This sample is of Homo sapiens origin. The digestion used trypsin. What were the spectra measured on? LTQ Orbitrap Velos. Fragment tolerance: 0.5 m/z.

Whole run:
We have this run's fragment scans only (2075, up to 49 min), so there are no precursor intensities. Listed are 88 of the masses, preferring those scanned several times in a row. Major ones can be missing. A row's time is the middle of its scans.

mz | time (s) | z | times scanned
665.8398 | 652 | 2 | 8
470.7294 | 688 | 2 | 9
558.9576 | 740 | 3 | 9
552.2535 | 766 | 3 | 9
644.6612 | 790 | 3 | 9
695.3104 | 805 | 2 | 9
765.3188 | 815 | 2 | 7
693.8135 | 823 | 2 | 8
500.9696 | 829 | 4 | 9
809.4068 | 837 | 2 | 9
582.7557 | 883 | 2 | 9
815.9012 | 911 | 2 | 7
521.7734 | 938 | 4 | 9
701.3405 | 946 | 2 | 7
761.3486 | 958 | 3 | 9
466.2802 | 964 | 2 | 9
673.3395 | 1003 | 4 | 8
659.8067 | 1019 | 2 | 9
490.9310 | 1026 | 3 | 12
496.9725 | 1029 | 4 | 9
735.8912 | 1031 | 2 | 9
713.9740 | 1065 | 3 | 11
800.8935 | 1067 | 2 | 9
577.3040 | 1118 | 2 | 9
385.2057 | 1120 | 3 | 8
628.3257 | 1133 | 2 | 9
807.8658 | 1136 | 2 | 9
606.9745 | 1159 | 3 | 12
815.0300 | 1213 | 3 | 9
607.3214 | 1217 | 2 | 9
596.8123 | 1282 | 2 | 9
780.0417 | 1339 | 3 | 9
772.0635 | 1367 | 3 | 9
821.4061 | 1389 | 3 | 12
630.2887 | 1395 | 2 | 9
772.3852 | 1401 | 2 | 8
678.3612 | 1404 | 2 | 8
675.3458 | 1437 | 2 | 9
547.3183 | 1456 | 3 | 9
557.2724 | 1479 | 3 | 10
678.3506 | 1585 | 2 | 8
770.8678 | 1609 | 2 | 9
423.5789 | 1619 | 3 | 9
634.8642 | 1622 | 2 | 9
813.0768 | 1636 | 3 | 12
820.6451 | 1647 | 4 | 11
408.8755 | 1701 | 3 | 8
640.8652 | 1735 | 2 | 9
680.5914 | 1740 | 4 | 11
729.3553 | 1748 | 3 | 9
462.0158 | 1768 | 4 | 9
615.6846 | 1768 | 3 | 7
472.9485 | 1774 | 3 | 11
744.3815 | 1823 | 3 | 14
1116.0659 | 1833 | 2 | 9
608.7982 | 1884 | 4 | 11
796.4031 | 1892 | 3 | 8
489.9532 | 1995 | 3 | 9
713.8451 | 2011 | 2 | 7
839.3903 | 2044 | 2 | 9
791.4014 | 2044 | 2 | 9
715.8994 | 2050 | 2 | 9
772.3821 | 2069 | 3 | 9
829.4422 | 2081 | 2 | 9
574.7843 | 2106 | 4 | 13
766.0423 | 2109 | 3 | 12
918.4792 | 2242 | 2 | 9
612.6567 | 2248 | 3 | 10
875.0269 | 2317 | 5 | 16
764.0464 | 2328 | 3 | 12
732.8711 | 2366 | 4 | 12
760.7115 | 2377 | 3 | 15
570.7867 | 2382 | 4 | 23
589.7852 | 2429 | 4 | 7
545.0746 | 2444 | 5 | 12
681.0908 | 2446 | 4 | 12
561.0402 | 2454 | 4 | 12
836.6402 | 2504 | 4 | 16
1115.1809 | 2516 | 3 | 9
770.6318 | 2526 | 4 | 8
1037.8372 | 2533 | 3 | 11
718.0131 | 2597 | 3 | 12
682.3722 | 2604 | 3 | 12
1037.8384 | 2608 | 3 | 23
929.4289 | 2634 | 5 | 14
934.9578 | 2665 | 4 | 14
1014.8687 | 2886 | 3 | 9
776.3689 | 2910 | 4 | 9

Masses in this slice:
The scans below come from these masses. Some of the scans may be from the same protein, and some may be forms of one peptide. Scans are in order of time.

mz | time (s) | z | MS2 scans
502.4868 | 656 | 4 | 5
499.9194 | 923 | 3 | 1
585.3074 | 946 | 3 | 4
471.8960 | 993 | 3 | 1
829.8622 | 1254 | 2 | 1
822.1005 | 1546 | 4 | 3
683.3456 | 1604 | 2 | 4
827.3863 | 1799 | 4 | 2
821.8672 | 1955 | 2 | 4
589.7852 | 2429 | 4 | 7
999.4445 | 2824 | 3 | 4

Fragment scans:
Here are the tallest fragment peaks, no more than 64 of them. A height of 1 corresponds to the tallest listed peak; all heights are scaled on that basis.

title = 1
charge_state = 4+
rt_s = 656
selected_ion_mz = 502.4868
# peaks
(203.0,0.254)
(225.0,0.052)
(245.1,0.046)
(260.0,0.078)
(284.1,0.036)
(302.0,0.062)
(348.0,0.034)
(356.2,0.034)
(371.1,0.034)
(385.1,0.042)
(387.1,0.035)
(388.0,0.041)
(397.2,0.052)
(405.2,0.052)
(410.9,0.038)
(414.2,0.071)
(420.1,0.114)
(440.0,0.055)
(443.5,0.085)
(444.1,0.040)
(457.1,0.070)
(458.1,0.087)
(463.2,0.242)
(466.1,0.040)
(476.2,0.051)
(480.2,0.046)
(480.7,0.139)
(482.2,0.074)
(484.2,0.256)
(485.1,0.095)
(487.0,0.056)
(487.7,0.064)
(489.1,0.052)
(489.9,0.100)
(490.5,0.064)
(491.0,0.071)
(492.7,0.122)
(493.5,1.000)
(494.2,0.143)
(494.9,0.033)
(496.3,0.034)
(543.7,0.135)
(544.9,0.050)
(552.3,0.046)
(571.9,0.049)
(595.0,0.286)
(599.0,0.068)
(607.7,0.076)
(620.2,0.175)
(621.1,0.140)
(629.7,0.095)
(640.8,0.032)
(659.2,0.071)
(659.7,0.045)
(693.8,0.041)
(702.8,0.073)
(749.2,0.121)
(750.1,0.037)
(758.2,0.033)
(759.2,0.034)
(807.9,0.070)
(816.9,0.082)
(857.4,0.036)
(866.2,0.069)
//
Ranked matches:
* SHKSYSCQVTHEGSTVEK (prob. 99%)
What each peak is: 476.2 = y4, 620.2 = y6 +GS, 749.2 = y7 +E, 494.2 = y9^2+ +TH, 543.7 = y10^2+ +V, 595.0 = y16^3+, 225.0 = b2 +SH, 629.7 = b11^2+, 816.9 = b15^2+, 750.1 = y7 isotope

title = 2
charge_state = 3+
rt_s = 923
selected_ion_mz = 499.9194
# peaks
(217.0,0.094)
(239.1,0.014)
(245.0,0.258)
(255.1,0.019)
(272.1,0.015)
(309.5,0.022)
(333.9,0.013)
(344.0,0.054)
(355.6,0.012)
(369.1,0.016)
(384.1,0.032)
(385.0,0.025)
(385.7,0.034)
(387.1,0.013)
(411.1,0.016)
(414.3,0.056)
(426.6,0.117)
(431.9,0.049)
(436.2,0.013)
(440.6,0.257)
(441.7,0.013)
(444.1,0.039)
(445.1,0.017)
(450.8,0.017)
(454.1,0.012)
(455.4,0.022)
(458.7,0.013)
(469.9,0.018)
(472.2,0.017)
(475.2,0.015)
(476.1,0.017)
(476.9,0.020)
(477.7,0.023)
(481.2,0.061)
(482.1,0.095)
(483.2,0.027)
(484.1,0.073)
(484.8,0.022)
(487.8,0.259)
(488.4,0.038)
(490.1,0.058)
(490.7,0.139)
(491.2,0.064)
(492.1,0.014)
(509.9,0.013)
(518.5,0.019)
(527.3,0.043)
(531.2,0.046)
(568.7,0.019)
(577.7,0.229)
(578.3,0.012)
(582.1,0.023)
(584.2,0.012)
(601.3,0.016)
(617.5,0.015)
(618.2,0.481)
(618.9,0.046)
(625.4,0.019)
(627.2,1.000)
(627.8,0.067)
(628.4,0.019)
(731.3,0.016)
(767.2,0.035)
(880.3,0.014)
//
Ranked matches:
* FLGDGM(ox)GVSTVTAAR (prob. 30%)
What each peak is: 618.2 = y6, 217.0 = b4^2+, 490.1 = b5 +G, 440.6 = b9^2+, 491.2 = b10^2+ +T, 627.2 = b13^2+ +VTA, 482.1 = b10-H2O^2+

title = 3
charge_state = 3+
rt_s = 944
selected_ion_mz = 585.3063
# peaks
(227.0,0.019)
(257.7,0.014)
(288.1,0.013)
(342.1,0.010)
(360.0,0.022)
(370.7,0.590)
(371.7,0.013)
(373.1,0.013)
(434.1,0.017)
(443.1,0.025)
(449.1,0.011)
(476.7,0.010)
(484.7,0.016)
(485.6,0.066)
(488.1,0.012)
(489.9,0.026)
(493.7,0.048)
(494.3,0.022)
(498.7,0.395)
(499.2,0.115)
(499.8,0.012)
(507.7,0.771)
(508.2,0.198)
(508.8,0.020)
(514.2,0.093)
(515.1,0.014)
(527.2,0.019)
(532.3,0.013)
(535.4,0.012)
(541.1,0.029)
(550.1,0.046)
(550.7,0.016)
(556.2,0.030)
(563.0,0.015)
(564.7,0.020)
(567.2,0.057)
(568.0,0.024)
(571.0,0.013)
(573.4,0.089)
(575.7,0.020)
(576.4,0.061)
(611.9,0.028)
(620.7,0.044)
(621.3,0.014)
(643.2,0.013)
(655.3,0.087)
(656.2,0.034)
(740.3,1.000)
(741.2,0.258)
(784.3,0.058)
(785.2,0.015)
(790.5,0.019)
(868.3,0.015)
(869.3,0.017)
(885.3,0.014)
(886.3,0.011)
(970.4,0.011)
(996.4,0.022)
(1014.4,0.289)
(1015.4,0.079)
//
Ranked matches:
* IWLQLCGAQEAVHSAK (prob. 85%)
What each peak is: 499.2 = y10^2+, 485.6 = y14^3+, 443.1 = b8^2+, 507.7 = b9^2+ +Q, 740.3 = b6-NH3, 996.4 = b9-NH3

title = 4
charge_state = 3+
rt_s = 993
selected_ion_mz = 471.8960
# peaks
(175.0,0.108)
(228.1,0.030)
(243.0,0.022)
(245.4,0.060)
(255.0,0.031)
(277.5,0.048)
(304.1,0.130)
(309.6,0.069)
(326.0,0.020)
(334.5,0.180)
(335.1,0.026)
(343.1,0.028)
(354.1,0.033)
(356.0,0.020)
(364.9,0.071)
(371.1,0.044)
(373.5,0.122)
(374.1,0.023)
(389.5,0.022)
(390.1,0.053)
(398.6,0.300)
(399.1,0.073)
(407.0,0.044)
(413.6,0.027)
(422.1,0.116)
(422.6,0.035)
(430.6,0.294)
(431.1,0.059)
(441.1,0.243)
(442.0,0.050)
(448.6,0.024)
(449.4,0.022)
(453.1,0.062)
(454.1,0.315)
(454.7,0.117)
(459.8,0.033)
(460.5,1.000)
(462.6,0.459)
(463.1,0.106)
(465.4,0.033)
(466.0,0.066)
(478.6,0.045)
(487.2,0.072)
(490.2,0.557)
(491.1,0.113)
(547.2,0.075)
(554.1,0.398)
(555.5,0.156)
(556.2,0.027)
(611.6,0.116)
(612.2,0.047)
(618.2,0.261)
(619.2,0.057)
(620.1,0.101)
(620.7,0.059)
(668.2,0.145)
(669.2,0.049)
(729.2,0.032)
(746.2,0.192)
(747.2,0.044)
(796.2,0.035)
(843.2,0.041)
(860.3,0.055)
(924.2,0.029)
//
Ranked matches:
* (ac)-M(ox)NYSEIESKVR (prob. 75%)
What each peak is: 175.0 = y1 +R, 618.2 = y5, 309.6 = y5^2+, 430.6 = y7^2+ +EI, 555.5 = y9^2+ +YS, 304.1 = b2 +(ac)-M(ox)N, 554.1 = b4 +YS, 796.2 = b6 +EI, 398.6 = b6^2+, 463.1 = b7^2+ +E, 620.1 = b10^2+ +SKV, 454.1 = b7-H2O^2+, 422.1 = y7-NH3^2+ or y7-H2O^2+, 611.6 = b10-H2O^2+ or b10-NH3^2+, 619.2 = y5 isotope

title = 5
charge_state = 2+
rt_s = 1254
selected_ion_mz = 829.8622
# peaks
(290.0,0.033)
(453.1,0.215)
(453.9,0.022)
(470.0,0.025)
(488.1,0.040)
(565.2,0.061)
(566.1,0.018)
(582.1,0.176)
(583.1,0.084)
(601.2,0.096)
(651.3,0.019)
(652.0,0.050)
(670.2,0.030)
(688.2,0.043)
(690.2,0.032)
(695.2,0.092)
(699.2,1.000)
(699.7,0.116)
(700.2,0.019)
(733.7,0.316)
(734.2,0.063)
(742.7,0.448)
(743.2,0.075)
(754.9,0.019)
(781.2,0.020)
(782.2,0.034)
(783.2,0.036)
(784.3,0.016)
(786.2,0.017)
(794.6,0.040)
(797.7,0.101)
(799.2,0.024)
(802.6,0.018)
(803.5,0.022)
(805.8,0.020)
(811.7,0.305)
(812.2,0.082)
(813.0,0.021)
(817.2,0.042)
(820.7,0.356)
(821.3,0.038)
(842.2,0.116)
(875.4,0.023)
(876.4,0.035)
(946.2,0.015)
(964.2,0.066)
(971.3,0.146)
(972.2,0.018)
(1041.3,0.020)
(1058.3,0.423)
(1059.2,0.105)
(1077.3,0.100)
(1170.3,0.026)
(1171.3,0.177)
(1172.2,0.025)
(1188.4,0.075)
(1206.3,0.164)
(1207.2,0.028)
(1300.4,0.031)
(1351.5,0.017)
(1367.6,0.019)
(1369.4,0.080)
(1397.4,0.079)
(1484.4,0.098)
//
Ranked matches:
* SSSPELSEM(ox)LEYDR (prob. 99%)
What each peak is: 290.0 = y2 +DR, 453.1 = y3 +Y, 582.1 = y4 +E, 695.2 = y5 +L, 842.2 = y6 +M(ox), 971.3 = y7 +E, 1058.3 = y8 +S, 1171.3 = y9 +L, 1300.4 = y10 +E, 1397.4 = y11 +P, 699.2 = y11^2+, 742.7 = y12^2+ +S, 488.1 = b5, 601.2 = b6 +L, 688.2 = b7 +S, 817.2 = b8 +E, 964.2 = b9 +M(ox), 1077.3 = b10 +L, 1206.3 = b11 +E, 1369.4 = b12 +Y, 565.2 = y4-NH3, 1041.3 = y8-NH3, 690.2 = y11-H2O^2+, 733.7 = y12-H2O^2+, 470.0 = b5-H2O, 670.2 = b7-H2O, 799.2 = b8-H2O, 946.2 = b9-H2O, 1188.4 = b11-H2O, 1351.5 = b12-H2O, 1484.4 = b13 or y12, 820.7 = precursor-H2O^2+, 453.9 = y3 isotope, 566.1 = y4-NH3 isotope, 972.2 = y7 isotope, 1172.2 = y9 isotope, 1207.2 = b11 isotope

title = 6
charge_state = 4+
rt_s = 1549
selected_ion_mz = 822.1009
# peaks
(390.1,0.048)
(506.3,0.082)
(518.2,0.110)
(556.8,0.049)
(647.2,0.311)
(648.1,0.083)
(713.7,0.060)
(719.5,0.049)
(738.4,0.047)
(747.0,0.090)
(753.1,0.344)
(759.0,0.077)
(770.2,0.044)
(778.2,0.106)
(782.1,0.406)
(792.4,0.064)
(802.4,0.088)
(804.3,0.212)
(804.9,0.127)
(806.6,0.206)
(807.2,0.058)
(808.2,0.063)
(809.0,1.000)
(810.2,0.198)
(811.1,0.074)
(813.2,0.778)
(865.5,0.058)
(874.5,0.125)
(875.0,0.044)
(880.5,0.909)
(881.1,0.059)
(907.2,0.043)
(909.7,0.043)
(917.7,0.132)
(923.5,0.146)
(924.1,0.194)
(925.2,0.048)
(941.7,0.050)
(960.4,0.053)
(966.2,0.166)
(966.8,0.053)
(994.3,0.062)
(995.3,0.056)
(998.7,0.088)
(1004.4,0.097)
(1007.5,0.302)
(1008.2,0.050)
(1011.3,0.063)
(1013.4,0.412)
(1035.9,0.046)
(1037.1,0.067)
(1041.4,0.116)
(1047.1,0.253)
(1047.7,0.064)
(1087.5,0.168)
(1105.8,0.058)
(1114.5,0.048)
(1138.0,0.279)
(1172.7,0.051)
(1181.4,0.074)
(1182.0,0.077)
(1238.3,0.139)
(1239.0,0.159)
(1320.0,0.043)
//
Ranked matches:
* TFYSCTTEGRQDGHLWCSTTSNYEQDQK (prob. 99%)
What each peak is: 390.1 = y3 +DQK, 518.2 = y4 +Q, 647.2 = y5 +E, 810.2 = y6 +Y, 924.1 = y7 +N, 1011.3 = y8 +S, 506.3 = y8^2+, 556.8 = y9^2+ +T, 1013.4 = y26^3+, 804.3 = b7, 1037.1 = b18^2+, 1087.5 = b19^2+ +T, 1138.0 = b20^2+ +T, 1181.4 = b21^2+ +S, 1239.0 = b22^2+ +N, 1320.0 = b23^2+ +Y, 880.5 = b23^3+, 923.5 = b24^3+ +E, 966.2 = b25^3+ +Q, 1004.4 = b26^3+ +D, 1047.1 = b27^3+ +Q, 907.2 = y7-NH3, 994.3 = y8-NH3, 648.1 = y5 isotope, 811.1 = y6 isotope, 925.2 = y7 isotope

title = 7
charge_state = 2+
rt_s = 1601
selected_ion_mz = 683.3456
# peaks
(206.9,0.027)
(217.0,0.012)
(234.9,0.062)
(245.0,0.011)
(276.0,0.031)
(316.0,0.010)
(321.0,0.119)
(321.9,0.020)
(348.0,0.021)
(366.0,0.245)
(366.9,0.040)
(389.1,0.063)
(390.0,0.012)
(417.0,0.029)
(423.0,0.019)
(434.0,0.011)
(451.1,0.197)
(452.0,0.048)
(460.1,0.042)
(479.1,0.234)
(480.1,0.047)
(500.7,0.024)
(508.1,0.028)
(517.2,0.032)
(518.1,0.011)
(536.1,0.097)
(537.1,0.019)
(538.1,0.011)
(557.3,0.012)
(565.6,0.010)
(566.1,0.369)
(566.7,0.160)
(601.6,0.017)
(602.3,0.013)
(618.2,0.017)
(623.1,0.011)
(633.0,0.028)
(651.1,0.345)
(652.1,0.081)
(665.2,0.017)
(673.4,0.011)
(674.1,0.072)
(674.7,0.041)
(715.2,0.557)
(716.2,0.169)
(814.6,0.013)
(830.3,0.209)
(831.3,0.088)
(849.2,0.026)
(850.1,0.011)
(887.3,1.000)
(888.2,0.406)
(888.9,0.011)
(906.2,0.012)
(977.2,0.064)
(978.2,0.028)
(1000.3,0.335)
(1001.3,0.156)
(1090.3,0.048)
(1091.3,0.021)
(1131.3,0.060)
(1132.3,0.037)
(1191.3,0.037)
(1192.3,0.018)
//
Ranked matches:
* ICATFDTPNAKGK (prob. 85%)
What each peak is: 517.2 = y5, 715.2 = y7 +TP, 830.3 = y8 +D, 977.2 = y9 +F, 389.1 = b4, 536.1 = b5 +F, 651.1 = b6 +D, 849.2 = b8 +TP, 1131.3 = y11-H2O, 566.1 = y11-H2O^2+, 633.0 = b6-H2O, 508.1 = a5, 674.1 = precursor-H2O^2+, 390.0 = b4 isotope, 537.1 = b5 isotope, 652.1 = b6 isotope, 716.2 = y7 isotope, 850.1 = b8 isotope, 978.2 = y9 isotope

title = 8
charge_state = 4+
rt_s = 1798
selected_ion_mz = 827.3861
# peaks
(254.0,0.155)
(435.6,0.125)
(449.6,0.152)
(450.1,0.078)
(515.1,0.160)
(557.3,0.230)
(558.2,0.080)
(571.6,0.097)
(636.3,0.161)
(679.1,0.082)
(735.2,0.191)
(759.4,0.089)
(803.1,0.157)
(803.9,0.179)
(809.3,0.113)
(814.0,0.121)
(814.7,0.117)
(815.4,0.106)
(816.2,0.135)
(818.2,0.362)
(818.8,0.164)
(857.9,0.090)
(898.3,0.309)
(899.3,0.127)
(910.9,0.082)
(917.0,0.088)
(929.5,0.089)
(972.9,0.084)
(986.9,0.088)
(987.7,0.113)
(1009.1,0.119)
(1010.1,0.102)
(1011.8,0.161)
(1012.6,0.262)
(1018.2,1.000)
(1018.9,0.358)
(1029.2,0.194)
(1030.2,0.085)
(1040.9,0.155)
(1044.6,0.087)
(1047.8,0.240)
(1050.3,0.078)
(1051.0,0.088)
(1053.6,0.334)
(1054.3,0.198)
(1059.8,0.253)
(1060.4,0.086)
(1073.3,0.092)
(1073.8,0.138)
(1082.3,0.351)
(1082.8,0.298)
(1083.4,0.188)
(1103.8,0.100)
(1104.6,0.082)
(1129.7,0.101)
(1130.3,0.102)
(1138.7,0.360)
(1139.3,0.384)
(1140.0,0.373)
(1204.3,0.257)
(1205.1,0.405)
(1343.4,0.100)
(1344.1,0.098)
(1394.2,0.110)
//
Ranked matches:
* RPHETGGYMLECVCLGNGKGEWTCKPIAEK (prob. 90%)
What each peak is: 557.3 = y5, 809.3 = y15^2+, 1018.2 = y19^2+, 1082.8 = y20^2+ +E, 1139.3 = y21^2+ +L, 1205.1 = y22^2+ +M, 803.9 = y22^3+, 1343.4 = y25^2+ +GGY, 1394.2 = y26^2+ +T, 972.9 = y27^3+ +E, 1051.0 = y29^3+ +PH, 254.0 = b2 +RP, 735.2 = b7, 898.3 = b8 +Y, 449.6 = b8^2+, 1029.2 = b9 +M, 515.1 = b9^2+, 636.3 = b11^2+ +LE, 1054.3 = b29^3+, 558.2 = y5 isotope, 899.3 = b8 isotope, 1030.2 = b9 isotope

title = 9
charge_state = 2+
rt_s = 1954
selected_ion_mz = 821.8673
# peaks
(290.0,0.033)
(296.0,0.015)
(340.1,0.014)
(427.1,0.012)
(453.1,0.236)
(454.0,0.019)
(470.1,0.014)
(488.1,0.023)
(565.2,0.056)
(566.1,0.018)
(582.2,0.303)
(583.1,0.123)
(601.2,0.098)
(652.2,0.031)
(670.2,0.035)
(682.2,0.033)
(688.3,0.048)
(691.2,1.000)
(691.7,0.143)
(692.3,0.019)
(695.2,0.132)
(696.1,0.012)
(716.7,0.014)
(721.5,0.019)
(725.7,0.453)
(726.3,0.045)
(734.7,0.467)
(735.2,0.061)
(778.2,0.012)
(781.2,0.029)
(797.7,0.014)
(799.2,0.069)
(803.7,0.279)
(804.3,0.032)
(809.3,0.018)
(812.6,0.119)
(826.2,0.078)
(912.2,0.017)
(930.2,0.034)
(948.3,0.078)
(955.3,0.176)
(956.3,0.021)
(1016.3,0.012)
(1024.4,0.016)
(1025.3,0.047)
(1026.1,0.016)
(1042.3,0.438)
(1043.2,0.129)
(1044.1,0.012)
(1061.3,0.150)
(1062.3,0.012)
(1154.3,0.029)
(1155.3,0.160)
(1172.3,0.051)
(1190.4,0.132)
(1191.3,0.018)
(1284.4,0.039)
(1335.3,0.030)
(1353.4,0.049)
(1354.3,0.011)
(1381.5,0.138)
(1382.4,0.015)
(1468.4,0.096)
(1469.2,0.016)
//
Relative to scan 5, this peptide measures about 15.99 Da lighter. Shared peaks include scan 5's b5, b6, b7, y2, y3, y4 and y5. Moved by the same mass: scan 5's b9 to 948.3, b10 to 1061.3, b11 to 1190.4, b12 to 1353.4, y6 to 826.2.
Ranked matches:
* SSSPELSEMLEYDR (prob. 99%)
What each peak is: 290.0 = y2 +DR, 453.1 = y3 +Y, 582.2 = y4 +E, 695.2 = y5 +L, 826.2 = y6 +M, 955.3 = y7 +E, 1042.3 = y8 +S, 1155.3 = y9 +L, 1284.4 = y10 +E, 1381.5 = y11 +P, 691.2 = y11^2+, 734.7 = y12^2+ +S, 488.1 = b5, 601.2 = b6 +L, 688.3 = b7 +S, 948.3 = b9 +EM, 1061.3 = b10 +L, 1190.4 = b11 +E, 1353.4 = b12 +Y, 565.2 = y4-NH3, 1025.3 = y8-NH3, 682.2 = y11-H2O^2+, 725.7 = y12-H2O^2+, 470.1 = b5-H2O, 670.2 = b7-H2O, 799.2 = b8-H2O, 930.2 = b9-H2O, 1172.3 = b11-H2O, 1335.3 = b12-H2O, 1468.4 = y12 or b13, 812.6 = precursor-H2O^2+, 454.0 = y3 isotope, 566.1 = y4-NH3 isotope, 696.1 = y5 isotope, 956.3 = y7 isotope, 1026.1 = y8-NH3 isotope, 1043.2 = y8 isotope, 1062.3 = b10 isotope, 1191.3 = b11 isotope, 1354.3 = b12 isotope, 1382.4 = y11 isotope

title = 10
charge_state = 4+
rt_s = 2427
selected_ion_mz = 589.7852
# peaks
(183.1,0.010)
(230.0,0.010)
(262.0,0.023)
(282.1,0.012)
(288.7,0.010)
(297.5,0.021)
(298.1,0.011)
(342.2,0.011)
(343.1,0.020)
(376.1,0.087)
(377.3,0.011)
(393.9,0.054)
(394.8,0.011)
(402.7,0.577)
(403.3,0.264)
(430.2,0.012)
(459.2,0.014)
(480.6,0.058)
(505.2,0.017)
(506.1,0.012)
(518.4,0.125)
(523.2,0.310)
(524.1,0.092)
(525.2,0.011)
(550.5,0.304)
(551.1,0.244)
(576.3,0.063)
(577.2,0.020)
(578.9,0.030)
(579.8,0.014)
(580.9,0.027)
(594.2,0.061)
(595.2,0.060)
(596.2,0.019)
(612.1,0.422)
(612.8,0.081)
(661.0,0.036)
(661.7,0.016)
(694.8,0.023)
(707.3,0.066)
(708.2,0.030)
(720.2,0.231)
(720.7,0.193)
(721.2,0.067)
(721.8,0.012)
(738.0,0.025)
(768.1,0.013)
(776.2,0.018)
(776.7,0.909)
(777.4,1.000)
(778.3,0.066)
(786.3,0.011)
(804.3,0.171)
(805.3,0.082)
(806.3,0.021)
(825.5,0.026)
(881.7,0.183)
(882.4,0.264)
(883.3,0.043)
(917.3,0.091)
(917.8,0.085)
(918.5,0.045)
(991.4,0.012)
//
Ranked matches: no reliable match

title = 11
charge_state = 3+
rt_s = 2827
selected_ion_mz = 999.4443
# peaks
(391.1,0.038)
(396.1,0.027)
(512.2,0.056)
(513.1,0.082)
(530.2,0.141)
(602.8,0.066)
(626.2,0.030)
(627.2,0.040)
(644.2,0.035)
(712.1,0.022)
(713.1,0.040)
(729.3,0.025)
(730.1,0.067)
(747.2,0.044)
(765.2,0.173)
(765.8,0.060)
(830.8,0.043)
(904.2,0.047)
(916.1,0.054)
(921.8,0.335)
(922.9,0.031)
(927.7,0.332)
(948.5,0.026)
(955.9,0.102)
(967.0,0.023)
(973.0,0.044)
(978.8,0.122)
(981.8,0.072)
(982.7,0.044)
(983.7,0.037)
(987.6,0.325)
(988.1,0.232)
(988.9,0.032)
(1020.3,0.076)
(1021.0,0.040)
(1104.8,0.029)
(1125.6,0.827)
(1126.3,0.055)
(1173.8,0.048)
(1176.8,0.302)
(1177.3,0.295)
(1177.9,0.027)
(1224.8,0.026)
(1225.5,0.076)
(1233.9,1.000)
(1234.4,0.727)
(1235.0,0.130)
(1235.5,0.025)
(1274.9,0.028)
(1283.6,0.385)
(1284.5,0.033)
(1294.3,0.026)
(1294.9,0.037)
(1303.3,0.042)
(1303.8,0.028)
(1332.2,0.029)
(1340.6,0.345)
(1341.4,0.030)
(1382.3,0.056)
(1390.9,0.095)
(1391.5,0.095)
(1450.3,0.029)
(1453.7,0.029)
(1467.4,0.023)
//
Ranked matches:
* TNTNVNCPIECFMPLDVQADREDSRE (prob. 99%)
What each peak is: 391.1 = y3 +SRE, 602.8 = y10^2+, 765.2 = y13^2+ +PLD, 955.9 = y16^2+ +CFM, 1125.6 = y19^2+ +PIE, 1176.8 = y20^2+ +C, 1233.9 = y21^2+ +N, 1283.6 = y22^2+ +V, 1340.6 = y23^2+ +N, 1390.9 = y24^2+ +T, 927.7 = y24^3+, 530.2 = b5, 644.2 = b6 +N, 747.2 = b7 +C, 1303.8 = b23^2+, 512.2 = b5-H2O, 513.1 = b5-NH3, 729.3 = b7-H2O

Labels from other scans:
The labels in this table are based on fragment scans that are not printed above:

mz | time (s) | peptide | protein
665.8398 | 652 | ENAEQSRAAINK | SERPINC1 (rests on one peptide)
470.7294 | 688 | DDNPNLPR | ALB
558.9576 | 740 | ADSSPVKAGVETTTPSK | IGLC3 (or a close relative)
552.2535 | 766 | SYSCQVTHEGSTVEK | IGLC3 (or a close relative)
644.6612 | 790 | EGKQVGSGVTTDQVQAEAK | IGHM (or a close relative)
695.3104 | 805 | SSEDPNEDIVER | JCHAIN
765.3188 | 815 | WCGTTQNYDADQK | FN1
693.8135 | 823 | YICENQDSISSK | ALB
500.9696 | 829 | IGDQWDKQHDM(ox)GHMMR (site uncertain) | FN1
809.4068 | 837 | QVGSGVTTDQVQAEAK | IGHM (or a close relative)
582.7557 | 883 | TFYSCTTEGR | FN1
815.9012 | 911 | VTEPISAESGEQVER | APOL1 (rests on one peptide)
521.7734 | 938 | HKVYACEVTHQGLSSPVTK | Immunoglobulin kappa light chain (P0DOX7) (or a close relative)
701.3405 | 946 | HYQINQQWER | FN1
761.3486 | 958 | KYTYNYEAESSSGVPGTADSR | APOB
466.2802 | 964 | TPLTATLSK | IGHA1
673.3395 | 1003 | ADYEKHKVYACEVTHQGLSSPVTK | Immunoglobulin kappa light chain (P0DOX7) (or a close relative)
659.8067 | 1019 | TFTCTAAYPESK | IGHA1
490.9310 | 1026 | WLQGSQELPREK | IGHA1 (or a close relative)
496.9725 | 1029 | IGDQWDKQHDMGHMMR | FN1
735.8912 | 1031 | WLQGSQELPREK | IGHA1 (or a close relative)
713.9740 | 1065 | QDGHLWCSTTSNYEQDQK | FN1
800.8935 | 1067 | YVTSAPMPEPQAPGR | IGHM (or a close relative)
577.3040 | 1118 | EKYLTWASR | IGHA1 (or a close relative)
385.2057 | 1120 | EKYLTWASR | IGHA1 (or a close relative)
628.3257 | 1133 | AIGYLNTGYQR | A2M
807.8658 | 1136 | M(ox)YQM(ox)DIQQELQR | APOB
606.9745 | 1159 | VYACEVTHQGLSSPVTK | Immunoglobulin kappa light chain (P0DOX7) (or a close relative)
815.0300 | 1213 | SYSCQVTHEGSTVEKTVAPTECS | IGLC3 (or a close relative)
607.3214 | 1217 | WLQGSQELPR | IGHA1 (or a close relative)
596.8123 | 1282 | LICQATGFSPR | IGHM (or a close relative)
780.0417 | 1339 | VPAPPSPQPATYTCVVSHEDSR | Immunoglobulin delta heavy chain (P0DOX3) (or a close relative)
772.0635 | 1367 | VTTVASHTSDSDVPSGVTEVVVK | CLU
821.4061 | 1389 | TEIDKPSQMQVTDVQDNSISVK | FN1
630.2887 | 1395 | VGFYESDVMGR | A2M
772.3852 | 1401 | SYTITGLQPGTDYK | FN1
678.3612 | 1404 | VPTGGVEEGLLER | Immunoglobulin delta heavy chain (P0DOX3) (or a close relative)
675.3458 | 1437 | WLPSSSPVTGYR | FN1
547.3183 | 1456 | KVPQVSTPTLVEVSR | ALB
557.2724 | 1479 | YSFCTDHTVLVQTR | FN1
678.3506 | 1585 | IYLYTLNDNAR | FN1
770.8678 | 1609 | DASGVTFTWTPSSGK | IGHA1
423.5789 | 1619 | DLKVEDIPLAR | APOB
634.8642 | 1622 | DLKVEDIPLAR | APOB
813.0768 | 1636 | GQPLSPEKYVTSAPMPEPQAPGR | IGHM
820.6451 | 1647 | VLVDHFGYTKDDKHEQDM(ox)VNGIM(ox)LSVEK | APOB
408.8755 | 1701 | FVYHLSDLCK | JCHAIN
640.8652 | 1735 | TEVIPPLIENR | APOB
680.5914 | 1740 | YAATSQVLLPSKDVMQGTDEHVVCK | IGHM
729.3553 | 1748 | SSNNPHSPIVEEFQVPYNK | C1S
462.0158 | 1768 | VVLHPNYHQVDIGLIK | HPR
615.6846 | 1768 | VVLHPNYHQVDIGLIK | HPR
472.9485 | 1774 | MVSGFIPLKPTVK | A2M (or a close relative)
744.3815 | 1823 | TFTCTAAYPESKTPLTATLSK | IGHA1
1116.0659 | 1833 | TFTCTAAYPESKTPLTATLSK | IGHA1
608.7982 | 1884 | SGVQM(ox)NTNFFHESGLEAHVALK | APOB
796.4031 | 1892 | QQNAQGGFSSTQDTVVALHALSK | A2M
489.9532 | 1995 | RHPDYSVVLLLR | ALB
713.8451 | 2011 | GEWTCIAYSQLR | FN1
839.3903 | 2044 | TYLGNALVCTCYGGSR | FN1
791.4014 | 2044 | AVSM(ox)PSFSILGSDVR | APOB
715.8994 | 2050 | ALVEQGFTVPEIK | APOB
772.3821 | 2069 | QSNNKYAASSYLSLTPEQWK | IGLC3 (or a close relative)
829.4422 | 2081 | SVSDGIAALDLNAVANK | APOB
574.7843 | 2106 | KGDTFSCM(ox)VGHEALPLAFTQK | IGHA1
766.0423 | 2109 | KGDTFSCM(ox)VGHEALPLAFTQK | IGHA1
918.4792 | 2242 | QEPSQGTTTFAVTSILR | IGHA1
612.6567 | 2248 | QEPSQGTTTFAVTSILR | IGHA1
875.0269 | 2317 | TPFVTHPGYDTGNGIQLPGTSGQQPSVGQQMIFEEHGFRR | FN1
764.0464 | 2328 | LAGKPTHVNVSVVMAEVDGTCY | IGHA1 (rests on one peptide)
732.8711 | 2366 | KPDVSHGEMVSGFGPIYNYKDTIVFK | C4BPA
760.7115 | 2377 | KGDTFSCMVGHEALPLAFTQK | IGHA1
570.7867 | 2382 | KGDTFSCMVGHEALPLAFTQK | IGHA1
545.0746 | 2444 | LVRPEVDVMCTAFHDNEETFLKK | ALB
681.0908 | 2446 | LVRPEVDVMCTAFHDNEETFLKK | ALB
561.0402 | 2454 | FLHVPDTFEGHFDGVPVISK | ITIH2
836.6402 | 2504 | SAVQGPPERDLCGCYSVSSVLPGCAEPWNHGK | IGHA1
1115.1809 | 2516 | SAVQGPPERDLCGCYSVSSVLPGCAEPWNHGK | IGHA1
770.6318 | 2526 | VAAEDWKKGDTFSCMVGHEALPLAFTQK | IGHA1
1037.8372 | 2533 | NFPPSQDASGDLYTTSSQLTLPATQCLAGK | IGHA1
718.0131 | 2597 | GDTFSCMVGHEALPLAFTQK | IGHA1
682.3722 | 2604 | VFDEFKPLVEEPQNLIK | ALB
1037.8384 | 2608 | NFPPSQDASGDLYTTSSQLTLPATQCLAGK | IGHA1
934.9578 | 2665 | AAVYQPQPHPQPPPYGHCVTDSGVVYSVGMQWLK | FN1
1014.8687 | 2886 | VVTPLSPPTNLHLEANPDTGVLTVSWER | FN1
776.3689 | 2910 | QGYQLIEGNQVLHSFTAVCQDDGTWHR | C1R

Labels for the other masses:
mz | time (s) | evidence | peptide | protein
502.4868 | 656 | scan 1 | SHKSYSCQVTHEGSTVEK | IGLC3
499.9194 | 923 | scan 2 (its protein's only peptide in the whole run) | FLGDGM(ox)GVSTVTAAR (only a guess) | ALPL (or a close relative), if the peptide is right (rests on one peptide)
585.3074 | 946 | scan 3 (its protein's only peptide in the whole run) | IWLQLCGAQEAVHSAK | N4BP1 (rests on one peptide)
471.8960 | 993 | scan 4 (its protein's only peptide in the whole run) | (ac)-M(ox)NYSEIESKVR (uncertain) | CLINT1, if the peptide is right (rests on one peptide)
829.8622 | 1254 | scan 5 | SSSPELSEM(ox)LEYDR | F5
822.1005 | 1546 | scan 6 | TFYSCTTEGRQDGHLWCSTTSNYEQDQK | FN1
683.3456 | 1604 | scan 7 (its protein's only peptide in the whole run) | ICATFDTPNAKGK | UNC5D (rests on one peptide)
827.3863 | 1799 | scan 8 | RPHETGGYMLECVCLGNGKGEWTCKPIAEK | FN1
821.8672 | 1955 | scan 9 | SSSPELSEMLEYDR | F5
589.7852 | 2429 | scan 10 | not assigned | -
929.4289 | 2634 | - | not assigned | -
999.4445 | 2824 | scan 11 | TNTNVNCPIECFMPLDVQADREDSRE | FN1

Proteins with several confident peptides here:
- Scans 6, 8 and 11: 3 peptides of Fibronectin (FN1, P02751). These scans cover residues 156-185, 370-397 and 2452-2477 of its 2477 residues.